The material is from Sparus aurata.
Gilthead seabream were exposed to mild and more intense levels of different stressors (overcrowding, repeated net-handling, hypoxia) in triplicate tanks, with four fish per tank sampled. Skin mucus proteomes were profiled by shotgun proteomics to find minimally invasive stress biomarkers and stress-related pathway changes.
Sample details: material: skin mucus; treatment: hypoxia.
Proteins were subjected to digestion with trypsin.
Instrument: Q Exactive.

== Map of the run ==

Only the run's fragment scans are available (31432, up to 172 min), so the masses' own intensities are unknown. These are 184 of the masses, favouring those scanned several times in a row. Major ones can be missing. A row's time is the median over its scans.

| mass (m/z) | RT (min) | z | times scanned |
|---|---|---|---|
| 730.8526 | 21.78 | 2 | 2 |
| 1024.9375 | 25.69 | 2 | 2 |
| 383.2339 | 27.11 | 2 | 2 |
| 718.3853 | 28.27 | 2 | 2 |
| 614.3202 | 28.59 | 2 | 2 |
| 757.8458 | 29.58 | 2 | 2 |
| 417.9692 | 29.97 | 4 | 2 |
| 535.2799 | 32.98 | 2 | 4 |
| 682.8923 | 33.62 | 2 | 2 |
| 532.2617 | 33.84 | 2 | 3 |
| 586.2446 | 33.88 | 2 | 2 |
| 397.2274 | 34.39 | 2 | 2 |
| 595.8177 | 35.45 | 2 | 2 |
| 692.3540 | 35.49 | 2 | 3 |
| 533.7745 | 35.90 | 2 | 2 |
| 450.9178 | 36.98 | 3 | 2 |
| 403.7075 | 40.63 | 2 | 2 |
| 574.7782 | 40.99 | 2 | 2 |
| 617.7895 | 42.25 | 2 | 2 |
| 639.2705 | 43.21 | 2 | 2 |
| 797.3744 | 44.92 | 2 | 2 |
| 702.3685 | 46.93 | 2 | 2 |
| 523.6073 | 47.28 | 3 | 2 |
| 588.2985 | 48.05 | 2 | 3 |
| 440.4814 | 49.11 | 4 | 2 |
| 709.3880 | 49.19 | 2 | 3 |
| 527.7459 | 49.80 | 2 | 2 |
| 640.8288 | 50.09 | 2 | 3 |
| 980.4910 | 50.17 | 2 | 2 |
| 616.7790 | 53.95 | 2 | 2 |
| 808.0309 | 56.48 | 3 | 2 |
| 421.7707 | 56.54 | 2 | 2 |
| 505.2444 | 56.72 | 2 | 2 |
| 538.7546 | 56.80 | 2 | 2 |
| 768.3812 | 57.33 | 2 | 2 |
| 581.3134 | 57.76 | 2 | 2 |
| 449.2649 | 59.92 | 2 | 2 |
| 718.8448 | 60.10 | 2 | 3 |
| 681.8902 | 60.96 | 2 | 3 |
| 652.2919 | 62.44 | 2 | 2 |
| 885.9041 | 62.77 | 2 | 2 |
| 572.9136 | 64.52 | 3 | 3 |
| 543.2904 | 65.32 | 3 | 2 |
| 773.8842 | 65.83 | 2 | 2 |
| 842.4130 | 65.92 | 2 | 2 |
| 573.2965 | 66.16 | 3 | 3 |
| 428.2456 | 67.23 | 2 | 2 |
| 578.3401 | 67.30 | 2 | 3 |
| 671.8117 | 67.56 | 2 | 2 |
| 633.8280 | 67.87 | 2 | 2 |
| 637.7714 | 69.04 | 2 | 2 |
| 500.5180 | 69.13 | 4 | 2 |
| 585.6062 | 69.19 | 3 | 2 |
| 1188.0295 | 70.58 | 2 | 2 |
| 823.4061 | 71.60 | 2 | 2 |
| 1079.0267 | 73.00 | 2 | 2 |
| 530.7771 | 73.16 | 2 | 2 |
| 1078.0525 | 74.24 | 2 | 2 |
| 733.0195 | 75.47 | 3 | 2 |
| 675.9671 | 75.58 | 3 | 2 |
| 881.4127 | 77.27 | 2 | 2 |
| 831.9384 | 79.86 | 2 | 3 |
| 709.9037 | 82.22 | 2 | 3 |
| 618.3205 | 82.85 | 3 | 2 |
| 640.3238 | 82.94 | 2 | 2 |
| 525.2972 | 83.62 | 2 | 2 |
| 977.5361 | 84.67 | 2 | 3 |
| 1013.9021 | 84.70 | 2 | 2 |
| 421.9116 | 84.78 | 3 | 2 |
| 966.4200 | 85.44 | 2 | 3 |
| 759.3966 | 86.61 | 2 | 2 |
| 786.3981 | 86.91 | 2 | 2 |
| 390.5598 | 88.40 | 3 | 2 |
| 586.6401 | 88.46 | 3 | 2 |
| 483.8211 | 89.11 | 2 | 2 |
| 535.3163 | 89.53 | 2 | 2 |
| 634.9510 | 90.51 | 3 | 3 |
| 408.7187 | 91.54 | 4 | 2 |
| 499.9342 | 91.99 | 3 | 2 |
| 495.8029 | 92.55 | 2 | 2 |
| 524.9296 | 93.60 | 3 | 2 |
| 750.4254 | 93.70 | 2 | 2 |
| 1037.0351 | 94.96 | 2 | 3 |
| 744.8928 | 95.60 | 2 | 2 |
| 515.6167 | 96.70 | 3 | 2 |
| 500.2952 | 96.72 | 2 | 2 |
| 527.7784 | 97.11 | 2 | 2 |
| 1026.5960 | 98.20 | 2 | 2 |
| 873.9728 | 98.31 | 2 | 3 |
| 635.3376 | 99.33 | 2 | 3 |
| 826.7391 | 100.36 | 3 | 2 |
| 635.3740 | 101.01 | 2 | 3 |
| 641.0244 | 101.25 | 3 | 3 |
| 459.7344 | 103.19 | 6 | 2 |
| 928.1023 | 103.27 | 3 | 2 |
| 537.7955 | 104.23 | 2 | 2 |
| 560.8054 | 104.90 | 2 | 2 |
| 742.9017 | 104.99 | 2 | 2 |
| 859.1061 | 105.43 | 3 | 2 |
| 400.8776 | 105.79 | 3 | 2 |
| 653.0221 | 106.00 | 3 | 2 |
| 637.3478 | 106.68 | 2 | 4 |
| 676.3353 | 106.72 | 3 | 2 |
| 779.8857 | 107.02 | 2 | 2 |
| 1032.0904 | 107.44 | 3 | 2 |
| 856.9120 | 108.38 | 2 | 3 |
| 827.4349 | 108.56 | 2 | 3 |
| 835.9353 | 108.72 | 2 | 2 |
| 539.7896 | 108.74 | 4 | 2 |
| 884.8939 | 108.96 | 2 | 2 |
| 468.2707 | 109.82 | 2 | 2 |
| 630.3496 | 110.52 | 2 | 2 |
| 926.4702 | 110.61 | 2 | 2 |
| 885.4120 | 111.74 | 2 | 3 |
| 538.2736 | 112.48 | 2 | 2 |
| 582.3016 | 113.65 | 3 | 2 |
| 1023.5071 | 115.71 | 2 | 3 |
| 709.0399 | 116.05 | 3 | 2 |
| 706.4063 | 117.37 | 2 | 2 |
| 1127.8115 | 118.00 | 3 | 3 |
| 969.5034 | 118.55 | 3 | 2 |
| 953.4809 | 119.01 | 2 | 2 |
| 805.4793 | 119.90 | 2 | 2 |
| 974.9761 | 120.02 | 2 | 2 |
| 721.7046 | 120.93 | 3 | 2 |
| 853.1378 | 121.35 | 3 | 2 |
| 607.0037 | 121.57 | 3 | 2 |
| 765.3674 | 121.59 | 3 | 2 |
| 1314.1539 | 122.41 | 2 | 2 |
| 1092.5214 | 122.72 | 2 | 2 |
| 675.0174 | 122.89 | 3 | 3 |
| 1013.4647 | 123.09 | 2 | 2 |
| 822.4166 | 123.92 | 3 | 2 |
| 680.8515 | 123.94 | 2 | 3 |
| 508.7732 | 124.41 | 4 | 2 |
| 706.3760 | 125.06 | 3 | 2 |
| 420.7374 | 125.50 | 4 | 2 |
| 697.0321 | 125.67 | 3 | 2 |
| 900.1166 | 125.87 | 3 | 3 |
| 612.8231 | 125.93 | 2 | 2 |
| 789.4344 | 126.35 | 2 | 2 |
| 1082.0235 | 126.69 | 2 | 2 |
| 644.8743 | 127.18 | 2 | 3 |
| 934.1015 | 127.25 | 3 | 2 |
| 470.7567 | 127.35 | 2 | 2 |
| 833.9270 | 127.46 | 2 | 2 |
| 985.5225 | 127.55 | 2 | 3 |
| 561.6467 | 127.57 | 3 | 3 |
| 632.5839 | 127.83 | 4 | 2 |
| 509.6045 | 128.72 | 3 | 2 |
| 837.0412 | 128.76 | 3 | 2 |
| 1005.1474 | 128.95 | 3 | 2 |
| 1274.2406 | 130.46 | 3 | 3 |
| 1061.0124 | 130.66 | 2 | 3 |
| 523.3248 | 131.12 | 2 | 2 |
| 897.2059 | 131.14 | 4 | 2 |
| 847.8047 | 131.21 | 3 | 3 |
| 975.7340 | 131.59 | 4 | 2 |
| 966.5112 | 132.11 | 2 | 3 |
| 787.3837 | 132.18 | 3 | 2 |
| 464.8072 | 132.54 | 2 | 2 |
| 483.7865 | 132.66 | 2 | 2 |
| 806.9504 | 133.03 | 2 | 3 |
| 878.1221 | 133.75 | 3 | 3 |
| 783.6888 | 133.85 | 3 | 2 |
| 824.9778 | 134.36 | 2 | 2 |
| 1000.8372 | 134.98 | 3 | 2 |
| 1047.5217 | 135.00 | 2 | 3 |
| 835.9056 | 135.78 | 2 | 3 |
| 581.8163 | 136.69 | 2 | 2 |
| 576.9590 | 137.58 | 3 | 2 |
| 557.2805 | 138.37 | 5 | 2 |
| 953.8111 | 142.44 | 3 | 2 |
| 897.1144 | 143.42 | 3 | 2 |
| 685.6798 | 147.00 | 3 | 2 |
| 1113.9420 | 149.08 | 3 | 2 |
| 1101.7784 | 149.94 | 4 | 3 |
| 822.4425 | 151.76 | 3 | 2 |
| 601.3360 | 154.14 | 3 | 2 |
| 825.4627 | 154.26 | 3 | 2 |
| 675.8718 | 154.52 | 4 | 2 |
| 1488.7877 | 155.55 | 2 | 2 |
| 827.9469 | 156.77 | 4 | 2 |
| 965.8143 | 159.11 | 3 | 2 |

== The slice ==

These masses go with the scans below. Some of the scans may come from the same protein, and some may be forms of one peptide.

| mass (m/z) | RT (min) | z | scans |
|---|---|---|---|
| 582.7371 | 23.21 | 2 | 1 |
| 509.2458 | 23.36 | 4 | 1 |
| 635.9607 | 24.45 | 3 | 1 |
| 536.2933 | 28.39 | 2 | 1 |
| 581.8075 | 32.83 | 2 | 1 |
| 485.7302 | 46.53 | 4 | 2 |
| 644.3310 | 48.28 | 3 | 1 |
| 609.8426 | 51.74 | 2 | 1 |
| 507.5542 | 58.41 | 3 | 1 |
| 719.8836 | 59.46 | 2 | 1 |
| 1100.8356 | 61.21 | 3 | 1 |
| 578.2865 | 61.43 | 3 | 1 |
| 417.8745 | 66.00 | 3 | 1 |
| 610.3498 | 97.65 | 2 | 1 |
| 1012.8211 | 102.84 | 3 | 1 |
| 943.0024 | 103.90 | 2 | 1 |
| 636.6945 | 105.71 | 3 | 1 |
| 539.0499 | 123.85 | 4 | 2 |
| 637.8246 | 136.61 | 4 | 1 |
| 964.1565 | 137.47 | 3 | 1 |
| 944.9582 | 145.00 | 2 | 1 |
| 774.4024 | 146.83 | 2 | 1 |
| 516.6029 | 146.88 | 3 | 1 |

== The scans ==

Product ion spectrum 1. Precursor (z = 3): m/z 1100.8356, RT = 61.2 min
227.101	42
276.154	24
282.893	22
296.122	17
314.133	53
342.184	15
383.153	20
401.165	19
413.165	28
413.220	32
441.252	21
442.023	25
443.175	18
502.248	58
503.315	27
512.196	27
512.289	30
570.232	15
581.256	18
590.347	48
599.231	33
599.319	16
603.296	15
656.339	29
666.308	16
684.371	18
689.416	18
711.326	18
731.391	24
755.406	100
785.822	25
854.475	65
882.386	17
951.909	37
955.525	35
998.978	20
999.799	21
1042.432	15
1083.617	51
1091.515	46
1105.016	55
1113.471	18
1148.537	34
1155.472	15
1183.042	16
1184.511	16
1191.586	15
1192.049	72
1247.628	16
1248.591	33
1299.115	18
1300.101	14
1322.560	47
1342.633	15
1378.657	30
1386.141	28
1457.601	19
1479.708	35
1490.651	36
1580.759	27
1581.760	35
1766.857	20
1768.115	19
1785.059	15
First choice: ESSPESSTLSSPDTESVTTSTVSSADKTPEEK (near certain)
Labelled peaks:
* 276.154 = y2
* 502.248 = y4
* 603.296 = y5
* 731.391 = y6
* 1091.515 = y10
* 1378.657 = y13
* 1479.708 = y14
* 1580.759 = y15
* 1766.857 = y17
* 998.978 = y19(2+)
* 1105.016 = y21(2+)
* 1148.537 = y22(2+)
* 1192.049 = y23(2+)
* 1248.591 = y24(2+)
* 1299.115 = y25(2+)
* 1342.633 = y26(2+)
* 1386.141 = y27(2+)
* 999.799 = y29(3+)
* 401.165 = b4
* 1183.042 = y23-18(2+)
* 383.153 = b4-18
* 512.196 = b5-18
* 599.231 = b6-18
* 296.122 = int SPE-18
* 314.133 = int SPE
* 443.175 = int PDTE
* 1581.760 = y15+i

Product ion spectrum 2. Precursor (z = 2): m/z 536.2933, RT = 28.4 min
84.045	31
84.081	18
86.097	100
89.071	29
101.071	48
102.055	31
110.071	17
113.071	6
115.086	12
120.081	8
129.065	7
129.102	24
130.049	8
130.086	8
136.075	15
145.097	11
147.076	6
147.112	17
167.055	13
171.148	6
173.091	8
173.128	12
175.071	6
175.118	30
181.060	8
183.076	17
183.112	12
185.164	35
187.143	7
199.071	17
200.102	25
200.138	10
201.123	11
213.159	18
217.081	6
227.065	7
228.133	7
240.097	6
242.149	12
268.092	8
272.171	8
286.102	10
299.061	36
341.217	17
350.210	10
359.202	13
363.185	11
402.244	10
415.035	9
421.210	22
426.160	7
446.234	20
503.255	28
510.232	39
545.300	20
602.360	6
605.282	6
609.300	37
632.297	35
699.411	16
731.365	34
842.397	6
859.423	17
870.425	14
First choice: VLQVEGSPSR (near certain)
Labelled peaks:
* 175.118 = y1
* 359.202 = y3
* 446.234 = y4
* 503.255 = y5
* 632.297 = y6
* 731.365 = y7
* 859.423 = y8
* 213.159 = b2
* 341.217 = b3
* 842.397 = y8-17
* 421.210 = y8-18(2+)
* 185.164 = a2
* 84.045 = imm. E-18
* 86.097 = imm. L/I
* 101.071 = imm. Q
* 102.055 = imm. E

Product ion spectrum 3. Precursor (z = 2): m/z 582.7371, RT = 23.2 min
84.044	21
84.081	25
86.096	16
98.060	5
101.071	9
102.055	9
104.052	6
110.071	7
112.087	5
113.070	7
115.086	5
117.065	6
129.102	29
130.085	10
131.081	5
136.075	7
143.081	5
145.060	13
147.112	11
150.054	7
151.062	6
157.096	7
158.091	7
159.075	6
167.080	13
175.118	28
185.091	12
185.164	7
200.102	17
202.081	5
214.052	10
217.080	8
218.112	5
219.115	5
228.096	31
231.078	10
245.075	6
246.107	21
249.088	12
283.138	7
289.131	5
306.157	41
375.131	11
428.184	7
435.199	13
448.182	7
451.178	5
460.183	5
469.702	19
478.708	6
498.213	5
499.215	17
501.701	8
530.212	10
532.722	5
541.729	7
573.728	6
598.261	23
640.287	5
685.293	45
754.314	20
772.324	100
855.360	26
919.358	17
First choice: SGTM[+15.9949]SSYEMR (near certain)
Labelled peaks:
* 175.118 = y1
* 306.157 = y2
* 435.199 = y3
* 598.261 = y4
* 685.293 = y5
* 772.324 = y6
* 919.358 = y7
* 460.183 = y7(2+)
* 145.060 = b2
* 246.107 = b3
* 158.091 = y1-17
* 289.131 = y2-17
* 754.314 = y6-18
* 855.360 = y7-64
* 428.184 = y7-64(2+)
* 451.178 = y7-18(2+)
* 501.701 = y8-18(2+)
* 530.212 = y9-18(2+)
* 228.096 = b3-18
* 375.131 = b4-18
* 117.065 = a2
* 218.112 = a3
* 573.728 = precursor-18(2+)
* 131.081 = int GT-28
* 159.075 = int GT
* 231.078 = int TM[+15.9949]-18
* 249.088 = int TM[+15.9949]
* 84.044 = imm. E-18
* 102.055 = imm. E
* 104.052 = imm. M
* 112.087 = imm. R-17
* 136.075 = imm. Y

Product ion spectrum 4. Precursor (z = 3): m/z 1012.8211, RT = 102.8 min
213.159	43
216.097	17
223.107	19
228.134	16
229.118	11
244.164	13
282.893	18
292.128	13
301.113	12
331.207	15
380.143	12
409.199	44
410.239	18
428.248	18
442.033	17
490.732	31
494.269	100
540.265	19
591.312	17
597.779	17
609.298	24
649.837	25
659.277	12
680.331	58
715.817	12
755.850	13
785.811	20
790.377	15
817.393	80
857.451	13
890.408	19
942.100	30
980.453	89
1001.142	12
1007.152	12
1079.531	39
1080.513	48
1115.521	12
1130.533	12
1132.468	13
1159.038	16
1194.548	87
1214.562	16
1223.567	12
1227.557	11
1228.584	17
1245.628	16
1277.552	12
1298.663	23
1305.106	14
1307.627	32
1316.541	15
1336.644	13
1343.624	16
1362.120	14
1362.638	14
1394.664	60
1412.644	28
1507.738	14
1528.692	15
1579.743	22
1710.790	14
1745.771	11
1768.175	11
First choice: VITNYQSAHDVDANLSIDVYHADYGVR picked at isotope +1 (toss-up); or VITNYQSAHDVDAN[+0.9840]LSIDVYHADYGVR (long shot)
Labelled peaks (top candidate):
* 331.207 = y3
* 494.269 = y4
* 609.298 = y5
* 680.331 = y6
* 817.393 = y7
* 409.199 = y7(2+)
* 980.453 = y8
* 490.732 = y8(2+)
* 1079.531 = y9
* 540.265 = y9(2+)
* 1194.548 = y10
* 597.779 = y10(2+)
* 1307.627 = y11
* 1394.664 = y12
* 1507.738 = y13
* 1115.521 = y20(2+)
* 1159.038 = y21(2+)
* 213.159 = b2
* 428.248 = b4
* 591.312 = b5
* 1228.584 = b11
* 1343.624 = b12
* 1528.692 = b14
* 1214.562 = y22-17(2+)
* 410.239 = b4-18
* 755.850 = b14-18(2+)
* 1710.790 = b16-18
* 216.097 = int TN
* 228.134 = int NL
* 229.118 = int ID
* 292.128 = int YQ
* 301.113 = int DAN

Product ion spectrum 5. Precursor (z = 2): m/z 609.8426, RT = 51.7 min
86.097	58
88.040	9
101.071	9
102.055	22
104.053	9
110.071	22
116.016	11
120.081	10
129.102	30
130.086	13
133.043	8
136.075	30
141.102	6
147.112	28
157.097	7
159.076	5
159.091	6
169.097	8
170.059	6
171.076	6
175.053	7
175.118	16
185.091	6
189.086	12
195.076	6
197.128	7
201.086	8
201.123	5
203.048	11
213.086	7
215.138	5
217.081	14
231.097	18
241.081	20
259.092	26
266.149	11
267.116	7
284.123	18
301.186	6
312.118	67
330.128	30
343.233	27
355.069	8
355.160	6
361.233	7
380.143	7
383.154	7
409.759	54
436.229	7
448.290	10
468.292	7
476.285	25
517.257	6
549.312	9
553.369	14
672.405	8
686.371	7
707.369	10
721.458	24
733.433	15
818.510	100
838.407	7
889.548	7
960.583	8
First choice: EEAAPPAPIPVK (near certain)
Labelled peaks:
* 147.112 = y1
* 343.233 = y3
* 553.369 = y5
* 721.458 = y7
* 361.233 = y7(2+)
* 818.510 = y8
* 409.759 = y8(2+)
* 889.548 = y9
* 960.583 = y10
* 259.092 = b2
* 330.128 = b3
* 129.102 = y1-18
* 130.086 = y1-17
* 241.081 = b2-18
* 312.118 = b3-18
* 383.154 = b4-18
* 102.055 = a1
* 231.097 = a2
* 141.102 = int AP-28
* 169.097 = int AP
* 197.128 = int PV
* 201.086 = int EA
* 266.149 = int APP
* 476.285 = int PPAPI
* 86.097 = imm. L/I

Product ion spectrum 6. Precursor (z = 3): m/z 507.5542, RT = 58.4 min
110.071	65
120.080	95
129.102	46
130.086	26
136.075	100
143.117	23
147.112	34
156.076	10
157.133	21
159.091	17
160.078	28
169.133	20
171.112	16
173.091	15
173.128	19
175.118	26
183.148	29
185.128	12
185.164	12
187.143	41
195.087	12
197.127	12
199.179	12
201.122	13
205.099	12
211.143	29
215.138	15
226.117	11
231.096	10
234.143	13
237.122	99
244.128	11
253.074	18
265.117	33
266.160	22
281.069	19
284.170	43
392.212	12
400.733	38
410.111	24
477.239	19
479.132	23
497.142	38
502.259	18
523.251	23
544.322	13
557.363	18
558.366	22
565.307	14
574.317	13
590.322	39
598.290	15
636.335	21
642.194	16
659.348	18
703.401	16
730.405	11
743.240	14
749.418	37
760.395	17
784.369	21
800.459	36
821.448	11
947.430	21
First choice: C[+39.9949]HESYTTDFIHK (likely)
Labelled peaks:
* 147.112 = y1
* 284.170 = y2
* 544.322 = y4
* 659.348 = y5
* 760.395 = y6
* 281.069 = b2
* 410.111 = b3
* 497.142 = b4
* 129.102 = y1-18
* 130.086 = y1-17
* 266.160 = y2-18
* 479.132 = b4-18
* 642.194 = b5-18
* 743.240 = b6-18
* 253.074 = a2
* 110.071 = imm. H
* 120.080 = imm. F
* 136.075 = imm. Y

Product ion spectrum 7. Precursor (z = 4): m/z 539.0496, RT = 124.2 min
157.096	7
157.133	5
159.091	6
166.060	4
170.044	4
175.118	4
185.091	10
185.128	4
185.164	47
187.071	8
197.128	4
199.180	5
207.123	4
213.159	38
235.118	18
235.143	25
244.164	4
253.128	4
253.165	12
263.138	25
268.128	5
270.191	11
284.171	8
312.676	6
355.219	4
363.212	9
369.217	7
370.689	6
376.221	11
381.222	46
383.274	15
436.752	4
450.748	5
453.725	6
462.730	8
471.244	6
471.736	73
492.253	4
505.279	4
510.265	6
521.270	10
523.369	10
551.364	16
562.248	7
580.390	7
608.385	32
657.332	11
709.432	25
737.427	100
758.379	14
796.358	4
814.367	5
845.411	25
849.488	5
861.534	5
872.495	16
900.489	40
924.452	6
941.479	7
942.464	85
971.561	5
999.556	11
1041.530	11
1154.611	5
First choice: LRLPAGEYVIVPSTFEPHK (near certain)
Labelled peaks:
* 284.171 = y2
* 381.222 = y3
* 510.265 = y4
* 657.332 = y5
* 758.379 = y6
* 845.411 = y7
* 942.464 = y8
* 471.736 = y8(2+)
* 1041.530 = y9
* 521.270 = y9(2+)
* 1154.611 = y10
* 270.191 = b2
* 383.274 = b3
* 551.364 = b5
* 608.385 = b6
* 737.427 = b7
* 369.217 = b7(2+)
* 900.489 = b8
* 450.748 = b8(2+)
* 999.556 = b9
* 363.212 = y3-18
* 492.253 = y4-18
* 370.689 = y6-18(2+)
* 924.452 = y8-18
* 462.730 = y8-18(2+)
* 253.165 = b2-17
* 523.369 = a5
* 580.390 = a6
* 709.432 = a7
* 872.495 = a8
* 971.561 = a9
* 157.096 = int PS-28
* 185.091 = int PS
* 185.164 = int VI-28
* 187.071 = int GE
* 197.128 = int VP
* 207.123 = int PH-28
* 213.159 = int VI
* 235.118 = int PH
* 235.143 = int YV-28
* 263.138 = int YV
* 376.221 = int YVI
* 562.248 = int PSTFE

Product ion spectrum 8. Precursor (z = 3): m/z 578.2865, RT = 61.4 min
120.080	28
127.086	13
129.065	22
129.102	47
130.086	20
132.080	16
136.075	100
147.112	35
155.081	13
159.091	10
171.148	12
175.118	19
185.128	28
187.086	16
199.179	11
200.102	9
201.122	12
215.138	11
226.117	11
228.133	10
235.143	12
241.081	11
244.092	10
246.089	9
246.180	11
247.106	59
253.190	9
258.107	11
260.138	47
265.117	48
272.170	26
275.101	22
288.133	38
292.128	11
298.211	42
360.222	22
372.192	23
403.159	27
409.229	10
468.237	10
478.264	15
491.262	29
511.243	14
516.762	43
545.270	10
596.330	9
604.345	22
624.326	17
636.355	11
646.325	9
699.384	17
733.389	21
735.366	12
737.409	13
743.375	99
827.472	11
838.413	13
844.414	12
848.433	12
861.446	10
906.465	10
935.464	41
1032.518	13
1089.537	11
First choice: TWLNEGPPSDVQHPR (near certain)
Labelled peaks:
* 175.118 = y1
* 272.170 = y2
* 409.229 = y3
* 636.355 = y5
* 838.413 = y7
* 935.464 = y8
* 468.237 = y8(2+)
* 1032.518 = y9
* 516.762 = y9(2+)
* 1089.537 = y10
* 545.270 = y10(2+)
* 288.133 = b2
* 260.138 = a2
* 159.091 = imm. W

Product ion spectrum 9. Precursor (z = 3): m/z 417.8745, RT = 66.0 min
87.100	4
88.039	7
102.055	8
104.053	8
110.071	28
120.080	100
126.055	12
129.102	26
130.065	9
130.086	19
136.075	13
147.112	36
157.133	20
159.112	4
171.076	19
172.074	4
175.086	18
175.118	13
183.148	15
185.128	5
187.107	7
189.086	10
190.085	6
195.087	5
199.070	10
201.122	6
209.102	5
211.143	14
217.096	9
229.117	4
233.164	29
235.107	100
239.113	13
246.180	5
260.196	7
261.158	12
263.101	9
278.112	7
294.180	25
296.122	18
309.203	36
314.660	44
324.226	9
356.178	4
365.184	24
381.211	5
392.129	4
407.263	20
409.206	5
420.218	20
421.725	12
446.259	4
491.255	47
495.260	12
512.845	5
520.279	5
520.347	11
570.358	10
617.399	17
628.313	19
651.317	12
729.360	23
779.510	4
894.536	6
First choice: DFFLTHASSAR (near certain)
Labelled peaks:
* 175.118 = y1
* 420.218 = y4
* 491.255 = y5
* 628.313 = y6
* 314.660 = y6(2+)
* 729.360 = y7
* 365.184 = y7(2+)
* 421.725 = y8(2+)
* 495.260 = y9(2+)
* 263.101 = b2
* 356.178 = y7-18(2+)
* 88.039 = a1
* 235.107 = a2
* 209.102 = int HA
* 233.164 = int FL-28
* 239.113 = int TH
* 261.158 = int FL
* 110.071 = imm. H
* 120.080 = imm. F

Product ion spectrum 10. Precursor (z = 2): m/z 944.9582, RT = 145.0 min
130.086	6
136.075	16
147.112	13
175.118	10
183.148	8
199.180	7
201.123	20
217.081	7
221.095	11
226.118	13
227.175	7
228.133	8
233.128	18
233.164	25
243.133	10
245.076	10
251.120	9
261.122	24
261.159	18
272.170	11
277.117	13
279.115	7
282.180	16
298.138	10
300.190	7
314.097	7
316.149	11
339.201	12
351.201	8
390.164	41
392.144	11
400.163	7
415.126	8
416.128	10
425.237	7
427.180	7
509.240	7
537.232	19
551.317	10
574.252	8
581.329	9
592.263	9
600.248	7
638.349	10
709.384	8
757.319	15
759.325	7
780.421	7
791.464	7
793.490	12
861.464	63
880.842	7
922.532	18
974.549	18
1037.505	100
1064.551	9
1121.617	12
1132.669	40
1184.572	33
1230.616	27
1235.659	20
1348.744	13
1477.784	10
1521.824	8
First choice: LFEDSLFPC[+57.0215]AASSLGFK (near certain)
Labelled peaks:
* 147.112 = y1
* 351.201 = y3
* 551.317 = y5
* 638.349 = y6
* 709.384 = y7
* 780.421 = y8
* 1037.505 = y10
* 1184.572 = y11
* 261.159 = b2
* 592.263 = b5
* 130.086 = y1-17
* 574.252 = b5-18
* 233.164 = a2
* 298.138 = int DSL-18
* 316.149 = int DSL
* 392.144 = int FED
* 400.163 = int PC[+57.0215]AA
Likely interfering peptide: VSLLELNFLPTSGSALTK, 2+, precursor 945.53. Ions: b3 300.190, y9 861.464, y10 974.549, y11 1121.617, y12 1235.659, y13 1348.744, y14 1477.784

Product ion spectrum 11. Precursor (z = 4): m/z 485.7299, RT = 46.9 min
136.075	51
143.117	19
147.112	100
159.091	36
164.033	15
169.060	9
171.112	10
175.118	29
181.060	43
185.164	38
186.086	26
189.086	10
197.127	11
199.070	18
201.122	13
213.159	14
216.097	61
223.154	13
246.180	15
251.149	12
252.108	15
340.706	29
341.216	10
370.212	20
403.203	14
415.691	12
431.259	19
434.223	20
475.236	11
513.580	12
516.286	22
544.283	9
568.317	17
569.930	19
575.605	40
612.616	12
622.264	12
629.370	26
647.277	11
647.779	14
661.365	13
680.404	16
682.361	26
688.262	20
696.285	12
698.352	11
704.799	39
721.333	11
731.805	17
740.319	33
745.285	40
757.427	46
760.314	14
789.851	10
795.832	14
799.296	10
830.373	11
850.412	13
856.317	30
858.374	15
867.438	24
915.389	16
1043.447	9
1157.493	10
First choice: SQWDRDDGLGQNHNAVK (near certain)
Labelled peaks:
* 147.112 = y1
* 246.180 = y2
* 431.259 = y4
* 568.317 = y5
* 682.361 = y6
* 867.438 = y8
* 434.223 = y8(2+)
* 475.236 = y13(3+)
* 513.580 = y14(3+)
* 575.605 = y15(3+)
* 216.097 = b2
* 850.412 = y8-17
* 199.070 = b2-17
* 159.091 = imm. W

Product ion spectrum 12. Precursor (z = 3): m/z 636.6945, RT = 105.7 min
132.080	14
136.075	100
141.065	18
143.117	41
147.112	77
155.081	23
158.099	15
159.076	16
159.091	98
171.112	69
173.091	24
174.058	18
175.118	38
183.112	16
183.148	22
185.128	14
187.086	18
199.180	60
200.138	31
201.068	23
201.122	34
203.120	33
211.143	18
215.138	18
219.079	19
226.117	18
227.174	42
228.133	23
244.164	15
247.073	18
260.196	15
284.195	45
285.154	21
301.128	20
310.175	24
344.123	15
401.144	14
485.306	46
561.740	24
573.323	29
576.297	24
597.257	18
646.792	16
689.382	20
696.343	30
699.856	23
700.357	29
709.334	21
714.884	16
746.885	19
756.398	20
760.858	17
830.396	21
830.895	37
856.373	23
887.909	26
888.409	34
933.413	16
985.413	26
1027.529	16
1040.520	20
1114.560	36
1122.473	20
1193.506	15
First choice: VALLIGNLSYQNHPQLK (near certain)
Labelled peaks:
* 147.112 = y1
* 260.196 = y2
* 485.306 = y4
* 1027.529 = y8
* 1114.560 = y9
* 699.856 = y12(2+)
* 756.398 = y13(2+)
* 171.112 = b2
* 284.195 = b3
* 143.117 = a2
* 285.154 = int IGN
* 136.075 = imm. Y
* 700.357 = y12(2+)+i

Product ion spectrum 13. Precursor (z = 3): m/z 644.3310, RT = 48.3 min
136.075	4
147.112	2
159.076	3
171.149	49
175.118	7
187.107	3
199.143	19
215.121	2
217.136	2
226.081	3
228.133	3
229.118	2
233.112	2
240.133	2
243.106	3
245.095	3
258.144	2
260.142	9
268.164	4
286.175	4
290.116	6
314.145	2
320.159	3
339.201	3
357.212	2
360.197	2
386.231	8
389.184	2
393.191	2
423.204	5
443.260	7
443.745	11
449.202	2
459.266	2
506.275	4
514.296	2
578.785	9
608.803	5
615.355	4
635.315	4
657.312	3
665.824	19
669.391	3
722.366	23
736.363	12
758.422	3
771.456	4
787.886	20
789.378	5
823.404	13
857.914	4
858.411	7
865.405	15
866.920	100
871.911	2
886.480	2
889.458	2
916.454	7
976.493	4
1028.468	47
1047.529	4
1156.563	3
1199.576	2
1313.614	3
First choice: VVSAMINSQDDRGVVQGR (near certain)
Labelled peaks:
* 175.118 = y1
* 360.197 = y3
* 459.266 = y4
* 615.355 = y6
* 771.456 = y7
* 386.231 = y7(2+)
* 886.480 = y8
* 443.745 = y8(2+)
* 608.803 = y11(2+)
* 665.824 = y12(2+)
* 722.366 = y13(2+)
* 787.886 = y14(2+)
* 823.404 = y15(2+)
* 866.920 = y16(2+)
* 916.454 = y17(2+)
* 199.143 = b2
* 286.175 = b3
* 357.212 = b4
* 1199.576 = y11-17
* 1313.614 = y12-17
* 657.312 = y12-17(2+)
* 857.914 = y16-18(2+)
* 858.411 = y16-17(2+)
* 268.164 = b3-18
* 339.201 = b4-18
* 1028.468 = b10-17
* 171.149 = a2
* 159.076 = int SA
* 187.107 = int VS
* 228.133 = int IN
* 240.133 = int VSA-18
* 258.144 = int VSA
* 290.116 = int SAM
* 389.184 = int VSAM

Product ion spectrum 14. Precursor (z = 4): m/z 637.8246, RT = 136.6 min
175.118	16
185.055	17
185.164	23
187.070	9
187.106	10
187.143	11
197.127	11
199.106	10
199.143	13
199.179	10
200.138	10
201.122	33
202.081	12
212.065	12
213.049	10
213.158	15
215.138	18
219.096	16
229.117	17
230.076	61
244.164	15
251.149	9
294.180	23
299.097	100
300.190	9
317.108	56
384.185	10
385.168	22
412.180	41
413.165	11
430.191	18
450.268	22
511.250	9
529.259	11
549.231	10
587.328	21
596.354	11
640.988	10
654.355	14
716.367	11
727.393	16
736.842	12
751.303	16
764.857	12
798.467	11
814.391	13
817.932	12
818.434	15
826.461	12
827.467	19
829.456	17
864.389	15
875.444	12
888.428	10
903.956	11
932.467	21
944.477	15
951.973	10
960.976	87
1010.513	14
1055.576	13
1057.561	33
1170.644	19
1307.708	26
First choice: DNSLVVGGGDNNVHILDLEHGVFK (near certain)
Labelled peaks:
* 294.180 = y2
* 197.127 = y3(2+)
* 450.268 = y4
* 587.328 = y5
* 716.367 = y6
* 829.456 = y7
* 944.477 = y8
* 1057.561 = y9
* 1170.644 = y10
* 1307.708 = y11
* 654.355 = y11(2+)
* 817.932 = y14(2+)
* 875.444 = y15(2+)
* 903.956 = y16(2+)
* 932.467 = y17(2+)
* 960.976 = y18(2+)
* 640.988 = y18(3+)
* 1010.513 = y19(2+)
* 230.076 = b2
* 317.108 = b3
* 430.191 = b4
* 529.259 = b5
* 951.973 = y18-18(2+)
* 212.065 = b2-18
* 213.049 = b2-17
* 299.097 = b3-18
* 412.180 = b4-18
* 413.165 = b4-17
* 511.250 = b5-18
* 202.081 = a2
* 185.164 = int LV-28
* 199.143 = int VV
* 201.122 = int SL
* 213.158 = int LV
* 229.117 = int LD
* 251.149 = int HI
* 300.190 = int SLV
* 818.434 = y14(2+)+i

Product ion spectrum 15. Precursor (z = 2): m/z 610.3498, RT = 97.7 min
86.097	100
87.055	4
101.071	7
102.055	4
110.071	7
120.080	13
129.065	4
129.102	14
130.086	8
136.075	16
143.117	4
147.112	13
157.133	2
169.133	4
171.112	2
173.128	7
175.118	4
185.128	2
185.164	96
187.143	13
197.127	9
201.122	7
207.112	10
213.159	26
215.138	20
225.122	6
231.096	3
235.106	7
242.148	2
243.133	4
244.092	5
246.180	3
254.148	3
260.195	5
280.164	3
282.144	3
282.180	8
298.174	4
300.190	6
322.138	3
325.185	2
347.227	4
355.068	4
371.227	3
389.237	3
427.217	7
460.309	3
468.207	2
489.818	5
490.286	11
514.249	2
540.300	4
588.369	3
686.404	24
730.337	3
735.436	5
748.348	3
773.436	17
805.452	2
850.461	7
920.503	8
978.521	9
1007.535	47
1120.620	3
First choice: VISFSPVTELK (near certain)
Labelled peaks:
* 147.112 = y1
* 260.195 = y2
* 389.237 = y3
* 490.286 = y4
* 686.404 = y6
* 773.436 = y7
* 920.503 = y8
* 1007.535 = y9
* 1120.620 = y10
* 213.159 = b2
* 300.190 = b3
* 129.102 = y1-18
* 130.086 = y1-17
* 371.227 = y3-18
* 282.180 = b3-18
* 185.164 = a2
* 169.133 = int PV-28
* 173.128 = int IS-28
* 197.127 = int PV
* 201.122 = int IS
* 207.112 = int SF-28
* 215.138 = int EL-28
* 225.122 = int EL-18
* 231.096 = int TE
* 235.106 = int SF
* 243.133 = int EL
* 280.164 = int PVT-18
* 298.174 = int PVT
* 322.138 = int SFS
* 427.217 = int PVTE
* 540.300 = int PVTEL
* 86.097 = imm. L/I
* 102.055 = imm. E
* 120.080 = imm. F

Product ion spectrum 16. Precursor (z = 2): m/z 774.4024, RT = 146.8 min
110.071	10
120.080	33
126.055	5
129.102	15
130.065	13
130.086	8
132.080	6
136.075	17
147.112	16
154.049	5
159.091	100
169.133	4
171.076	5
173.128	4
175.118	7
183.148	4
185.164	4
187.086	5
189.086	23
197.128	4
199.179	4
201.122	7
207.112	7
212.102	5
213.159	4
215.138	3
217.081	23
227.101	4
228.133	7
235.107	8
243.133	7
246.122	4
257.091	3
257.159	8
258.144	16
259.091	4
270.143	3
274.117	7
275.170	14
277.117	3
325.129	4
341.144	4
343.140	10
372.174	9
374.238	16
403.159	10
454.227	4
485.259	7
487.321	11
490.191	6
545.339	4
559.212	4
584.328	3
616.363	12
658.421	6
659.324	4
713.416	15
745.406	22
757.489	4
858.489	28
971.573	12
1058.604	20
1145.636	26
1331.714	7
First choice: SEWSSLLEELVQK (near certain)
Labelled peaks:
* 147.112 = y1
* 275.170 = y2
* 374.238 = y3
* 487.321 = y4
* 616.363 = y5
* 745.406 = y6
* 858.489 = y7
* 971.573 = y8
* 1058.604 = y9
* 1145.636 = y10
* 1331.714 = y11
* 217.081 = b2
* 403.159 = b3
* 490.191 = b4
* 129.102 = y1-18
* 130.086 = y1-17
* 257.159 = y2-18
* 258.144 = y2-17
* 559.212 = b5-18
* 189.086 = a2
* 173.128 = int SL-28
* 185.164 = int LV-28
* 201.122 = int SL
* 213.159 = int LV
* 215.138 = int LE-28
* 228.133 = int VQ
* 243.133 = int LE
* 246.122 = int WS-28
* 259.091 = int EE
* 274.117 = int WS
* 372.174 = int LEE
* 485.259 = int LLEE
* 159.091 = imm. W

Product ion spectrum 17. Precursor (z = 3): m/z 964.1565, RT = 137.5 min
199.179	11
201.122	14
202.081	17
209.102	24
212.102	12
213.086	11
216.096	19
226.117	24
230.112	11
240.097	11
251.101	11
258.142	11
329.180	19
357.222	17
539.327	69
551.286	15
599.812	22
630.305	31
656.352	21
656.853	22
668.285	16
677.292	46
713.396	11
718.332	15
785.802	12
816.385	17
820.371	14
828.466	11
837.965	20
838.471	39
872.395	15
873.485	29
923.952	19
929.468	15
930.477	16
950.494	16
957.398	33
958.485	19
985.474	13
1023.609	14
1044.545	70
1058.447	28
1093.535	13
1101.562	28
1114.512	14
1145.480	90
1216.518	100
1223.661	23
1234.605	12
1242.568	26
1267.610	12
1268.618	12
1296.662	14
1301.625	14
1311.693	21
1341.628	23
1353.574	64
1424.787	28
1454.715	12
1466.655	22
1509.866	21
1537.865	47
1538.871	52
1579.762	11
First choice: LSRPFNITDGPLLLHASTGMYSSQER (near certain)
Labelled peaks:
* 957.398 = y8
* 1058.447 = y9
* 1145.480 = y10
* 1216.518 = y11
* 1353.574 = y12
* 677.292 = y12(2+)
* 1466.655 = y13
* 1579.762 = y14
* 923.952 = y17(2+)
* 1267.610 = y23(2+)
* 201.122 = b2
* 357.222 = b3
* 828.466 = b7
* 1044.545 = b9
* 1101.562 = b10
* 551.286 = b10(2+)
* 599.812 = b11(2+)
* 1311.693 = b12
* 656.352 = b12(2+)
* 1424.787 = b13
* 1537.865 = b14
* 837.965 = b15(2+)
* 873.485 = b16(2+)
* 668.285 = y12-18(2+)
* 1509.866 = a14
* 958.485 = precursor-17(3+)
* 209.102 = int HA
* 216.096 = int SQ
* 251.101 = int YS
* 329.180 = int NIT
* 656.853 = b12(2+)+i
* 838.471 = b15(2+)+i
* 1538.871 = b14+i

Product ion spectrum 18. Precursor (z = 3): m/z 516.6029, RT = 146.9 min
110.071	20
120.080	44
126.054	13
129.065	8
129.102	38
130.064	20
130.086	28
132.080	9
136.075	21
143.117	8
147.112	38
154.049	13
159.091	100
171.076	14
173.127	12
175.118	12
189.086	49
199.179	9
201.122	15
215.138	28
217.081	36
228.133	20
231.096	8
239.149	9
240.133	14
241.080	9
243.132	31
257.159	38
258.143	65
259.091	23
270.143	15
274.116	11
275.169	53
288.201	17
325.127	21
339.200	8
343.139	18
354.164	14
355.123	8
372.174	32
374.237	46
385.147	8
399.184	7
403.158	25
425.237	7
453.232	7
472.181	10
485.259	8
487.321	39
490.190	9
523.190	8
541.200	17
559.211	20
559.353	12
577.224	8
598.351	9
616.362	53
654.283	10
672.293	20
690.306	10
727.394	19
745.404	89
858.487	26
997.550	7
Same neutral mass as scan 16, at another charge and at about the same time. Shared peaks include that scan's b4, y1, y2, y3, y4, y5, y6 and y7.
First choice: SEWSSLLEELVQK (near certain)
Labelled peaks:
* 147.112 = y1
* 275.169 = y2
* 374.237 = y3
* 487.321 = y4
* 616.362 = y5
* 745.404 = y6
* 858.487 = y7
* 217.081 = b2
* 403.158 = b3
* 490.190 = b4
* 577.224 = b5
* 690.306 = b6
* 129.102 = y1-18
* 130.086 = y1-17
* 257.159 = y2-18
* 258.143 = y2-17
* 598.351 = y5-18
* 727.394 = y6-18
* 385.147 = b3-18
* 472.181 = b4-18
* 559.211 = b5-18
* 672.293 = b6-18
* 189.086 = a2
* 173.127 = int SL-28
* 201.122 = int SL
* 215.138 = int LE-28
* 228.133 = int VQ
* 231.096 = int EE-28
* 241.080 = int EE-18
* 243.132 = int LE
* 259.091 = int EE
* 274.116 = int WS
* 354.164 = int LEE-18
* 372.174 = int LEE
* 485.259 = int LLEE
* 159.091 = imm. W

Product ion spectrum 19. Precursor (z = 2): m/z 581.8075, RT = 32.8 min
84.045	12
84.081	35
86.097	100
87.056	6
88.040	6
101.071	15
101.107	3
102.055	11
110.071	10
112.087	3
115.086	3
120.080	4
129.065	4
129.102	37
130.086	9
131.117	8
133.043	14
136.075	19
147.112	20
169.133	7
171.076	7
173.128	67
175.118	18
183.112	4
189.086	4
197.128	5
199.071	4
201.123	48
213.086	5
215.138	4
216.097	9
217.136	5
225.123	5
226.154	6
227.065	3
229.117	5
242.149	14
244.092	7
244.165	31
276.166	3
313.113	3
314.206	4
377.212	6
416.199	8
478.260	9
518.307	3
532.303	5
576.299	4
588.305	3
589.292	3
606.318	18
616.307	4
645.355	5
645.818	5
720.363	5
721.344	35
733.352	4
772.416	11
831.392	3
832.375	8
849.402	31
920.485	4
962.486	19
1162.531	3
First choice: no peptide assigned

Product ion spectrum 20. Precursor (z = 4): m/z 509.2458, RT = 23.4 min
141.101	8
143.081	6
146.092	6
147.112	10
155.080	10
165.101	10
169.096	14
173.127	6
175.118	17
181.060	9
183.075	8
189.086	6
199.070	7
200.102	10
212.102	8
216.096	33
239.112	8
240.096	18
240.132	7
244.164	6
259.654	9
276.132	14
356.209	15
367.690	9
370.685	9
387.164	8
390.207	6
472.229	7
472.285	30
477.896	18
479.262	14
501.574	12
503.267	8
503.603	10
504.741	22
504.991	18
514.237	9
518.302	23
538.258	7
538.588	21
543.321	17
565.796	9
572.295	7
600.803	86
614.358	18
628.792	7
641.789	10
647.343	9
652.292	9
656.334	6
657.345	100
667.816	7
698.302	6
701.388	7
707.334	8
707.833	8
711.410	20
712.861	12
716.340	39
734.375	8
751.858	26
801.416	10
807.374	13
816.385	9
First choice: QQFQAPARDEESESQRK (very likely)
Labelled peaks:
* 147.112 = y1
* 518.302 = y4
* 259.654 = y4(2+)
* 647.343 = y5
* 734.375 = y6
* 367.690 = y6(2+)
* 667.816 = y11(2+)
* 716.340 = y12(2+)
* 477.896 = y12(3+)
* 751.858 = y13(2+)
* 501.574 = y13(3+)
* 707.334 = y12-18(2+)
* 707.833 = y12-17(2+)
* 807.374 = y14-17(2+)
* 239.112 = b2-18
* 240.096 = b2-17
* 387.164 = b3-17
* 514.237 = b4-18
* 641.789 = b11-18(2+)
* 504.741 = precursor-18(4+)
* 504.991 = precursor-17(4+)
* 240.132 = int APA
* 698.302 = int PARDEE

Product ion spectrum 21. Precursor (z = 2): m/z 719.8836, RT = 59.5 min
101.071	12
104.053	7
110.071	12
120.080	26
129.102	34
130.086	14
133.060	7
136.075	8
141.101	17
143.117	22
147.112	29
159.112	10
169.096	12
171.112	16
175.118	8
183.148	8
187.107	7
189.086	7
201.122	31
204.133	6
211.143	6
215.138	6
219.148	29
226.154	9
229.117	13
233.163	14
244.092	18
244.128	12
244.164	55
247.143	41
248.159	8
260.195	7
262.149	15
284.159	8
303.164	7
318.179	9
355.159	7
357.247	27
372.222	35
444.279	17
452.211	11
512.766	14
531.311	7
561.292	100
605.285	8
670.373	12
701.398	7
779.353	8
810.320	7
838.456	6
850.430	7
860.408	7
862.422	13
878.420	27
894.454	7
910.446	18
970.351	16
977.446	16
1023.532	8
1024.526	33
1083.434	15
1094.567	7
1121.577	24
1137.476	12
First choice: VFAPPEQPETVPK (near certain)
Labelled peaks:
* 147.112 = y1
* 244.164 = y2
* 444.279 = y4
* 670.373 = y6
* 1024.526 = y9
* 512.766 = y9(2+)
* 1121.577 = y10
* 561.292 = y10(2+)
* 247.143 = b2
* 318.179 = b3
* 129.102 = y1-18
* 130.086 = y1-17
* 226.154 = y2-18
* 910.446 = y8-17
* 219.148 = a2
* 141.101 = int AP-28
* 169.096 = int AP
* 201.122 = int TV
* 355.159 = int PEQ
* 452.211 = int PPEQ
* 101.071 = imm. Q
* 120.080 = imm. F
Likely interfering peptide: DLEEDHAC[+57.0215]IPLK, 2+, precursor 720.35. Ions: b2 229.117, y2 260.195, y3 357.247, y6 701.398, b7 810.320, y7 838.456, b8 970.351, b9 1083.434

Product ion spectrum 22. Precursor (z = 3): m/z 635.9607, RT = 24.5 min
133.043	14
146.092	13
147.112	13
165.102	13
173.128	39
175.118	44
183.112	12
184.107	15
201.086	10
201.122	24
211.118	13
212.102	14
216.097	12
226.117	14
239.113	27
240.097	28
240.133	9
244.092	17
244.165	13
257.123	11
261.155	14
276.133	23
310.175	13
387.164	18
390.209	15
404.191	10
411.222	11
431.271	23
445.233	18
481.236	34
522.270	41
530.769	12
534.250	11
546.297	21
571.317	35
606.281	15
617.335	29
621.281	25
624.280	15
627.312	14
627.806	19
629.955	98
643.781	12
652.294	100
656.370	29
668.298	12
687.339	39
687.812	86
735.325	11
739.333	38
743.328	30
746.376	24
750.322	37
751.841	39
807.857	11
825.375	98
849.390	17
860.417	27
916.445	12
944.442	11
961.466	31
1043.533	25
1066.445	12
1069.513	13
Against scan 20, the neutral mass is about 128.09 Da lighter. Shifted by that mass, divided by the ion's charge: scan 20's y4 to 390.209 (y3 here), y6 to 606.281 (y5 here), y12(2+) to 652.294 (y11(2+) here), y13(2+) to 687.812 (y12(2+) here).
First choice: QQFQAPARDEESESQR (near certain)
Labelled peaks:
* 175.118 = y1
* 390.209 = y3
* 606.281 = y5
* 735.325 = y6
* 652.294 = y11(2+)
* 687.812 = y12(2+)
* 751.841 = y13(2+)
* 825.375 = y14(2+)
* 257.123 = b2
* 404.191 = b3
* 643.781 = y11-17(2+)
* 743.328 = y13-17(2+)
* 239.113 = b2-18
* 240.097 = b2-17
* 387.164 = b3-17
* 750.322 = b13-17(2+)
* 629.955 = precursor-18(3+)
* 216.097 = int SQ
* 240.133 = int APA
* 276.133 = int QF

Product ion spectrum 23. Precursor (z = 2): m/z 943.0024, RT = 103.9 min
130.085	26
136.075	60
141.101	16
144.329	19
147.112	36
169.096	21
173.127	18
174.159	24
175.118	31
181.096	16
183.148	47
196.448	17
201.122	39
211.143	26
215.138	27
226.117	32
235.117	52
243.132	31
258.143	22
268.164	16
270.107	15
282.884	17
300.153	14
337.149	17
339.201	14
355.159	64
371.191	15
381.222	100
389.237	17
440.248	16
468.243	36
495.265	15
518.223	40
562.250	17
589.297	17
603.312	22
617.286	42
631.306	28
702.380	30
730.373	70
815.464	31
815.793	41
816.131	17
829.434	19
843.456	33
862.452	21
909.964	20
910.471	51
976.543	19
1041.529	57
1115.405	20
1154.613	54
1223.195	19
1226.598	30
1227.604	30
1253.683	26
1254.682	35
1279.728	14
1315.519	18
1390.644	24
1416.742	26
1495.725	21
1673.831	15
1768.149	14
First choice: LPAGEYVIVPSTFEPHK picked at isotope +1 (near certain)
Labelled peaks:
* 147.112 = y1
* 381.222 = y3
* 1041.529 = y9
* 1154.613 = y10
* 1253.683 = y11
* 1416.742 = y12
* 1673.831 = y15
* 211.143 = b2
* 339.201 = b4
* 468.243 = b5
* 631.306 = b6
* 730.373 = b7
* 843.456 = b8
* 130.085 = y1-17
* 183.148 = a2
* 440.248 = a5
* 603.312 = a6
* 702.380 = a7
* 815.464 = a8
* 226.117 = int PAG
* 355.159 = int PAGE
* 518.223 = int PAGEY
* 562.250 = int PSTFE
* 617.286 = int PAGEYV
* 136.075 = imm. Y
* 1254.682 = y11+i

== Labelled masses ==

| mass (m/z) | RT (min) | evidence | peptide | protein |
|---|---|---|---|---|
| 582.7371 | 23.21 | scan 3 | SGTM[+15.9949]SSYEMR | CAPN1 |
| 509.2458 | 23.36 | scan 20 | QQFQAPARDEESESQRK | ppp1r12c |
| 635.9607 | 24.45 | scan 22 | QQFQAPARDEESESQR | ppp1r12c |
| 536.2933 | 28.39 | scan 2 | VLQVEGSPSR | malt1 |
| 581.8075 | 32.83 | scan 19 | no label | - |
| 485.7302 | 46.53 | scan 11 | SQWDRDDGLGQNHNAVK | CAPN1 |
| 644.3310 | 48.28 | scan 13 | VVSAMINSQDDRGVVQGR | Protein-glutamine gamma-glutamyltransferase 2 (A0A671URP0) |
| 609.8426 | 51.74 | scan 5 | EEAAPPAPIPVK | JPT2 |
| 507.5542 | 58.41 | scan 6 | C[+39.9949]HESYTTDFIHK (uncertain) | PFKL, if the peptide is right |
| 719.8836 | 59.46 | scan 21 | VFAPPEQPETVPK | JPT2 |
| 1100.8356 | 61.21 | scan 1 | ESSPESSTLSSPDTESVTTSTVSSADKTPEEK | ppp1r12c |
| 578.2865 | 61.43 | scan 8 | TWLNEGPPSDVQHPR | ppp1r12c |
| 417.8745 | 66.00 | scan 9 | DFFLTHASSAR | CAPN1 |
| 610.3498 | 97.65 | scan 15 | VISFSPVTELK | PFKL |
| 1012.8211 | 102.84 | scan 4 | VITNYQSAHDVDANLSIDVYHADYGVR picked at isotope +1 (uncertain) | Protein-glutamine gamma-glutamyltransferase 2 (A0A671URP0) |
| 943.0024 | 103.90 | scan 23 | LPAGEYVIVPSTFEPHK picked at isotope +1 | CAPN1 |
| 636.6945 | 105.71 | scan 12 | VALLIGNLSYQNHPQLK | malt1 |
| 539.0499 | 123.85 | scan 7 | LRLPAGEYVIVPSTFEPHK | CAPN1 |
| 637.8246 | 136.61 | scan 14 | DNSLVVGGGDNNVHILDLEHGVFK | THOC6 |
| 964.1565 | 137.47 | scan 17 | LSRPFNITDGPLLLHASTGMYSSQER | Protein-glutamine gamma-glutamyltransferase 2 (A0A671URP0) |
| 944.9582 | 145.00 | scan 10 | LFEDSLFPC[+57.0215]AASSLGFK | CAPN1 |
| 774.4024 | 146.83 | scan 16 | SEWSSLLEELVQK | PFKL |
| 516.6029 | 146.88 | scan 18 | SEWSSLLEELVQK | PFKL |

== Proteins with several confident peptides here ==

- Scans 1, 8, 20 and 22: 4 peptides of Protein phosphatase 1 regulatory subunit (ppp1r12c, A0A671TMA3). These scans cover residues 232-246, 394-425 and 466-482 of its 702 residues.
- Scans 2 and 12: 2 peptides of MALT paracaspase 1 (malt1, A0A671UHD1). These scans cover residues 61-70 and 333-349 of its 830 residues.
- Scans 3, 7, 9, 10, 11 and 23: 6 peptides of Calpain-1 catalytic subunit (CAPN1, A0A671V5F1). These scans cover residues 16-32, 51-67, 454-464, 478-496 and 623-632 of its 705 residues.
- Scans 4, 13 and 17: 3 peptides of Protein-glutamine gamma-glutamyltransferase 2 (A0A671URP0). These scans cover residues 47-72, 228-245 and 302-328 of its 460 residues.
- Scans 5 and 21: 2 peptides of Jupiter microtubule associated homolog 2 (JPT2, A0A671VQQ8). These scans cover residues 52-64 and 145-156 of its 215 residues.
- Scans 15, 16 and 18: 2 peptides of ATP-dependent 6-phosphofructokinase (PFKL, A0A671Z490). These scans cover residues 136-148 and 718-728 of its 782 residues. Scan 6 may belong here too.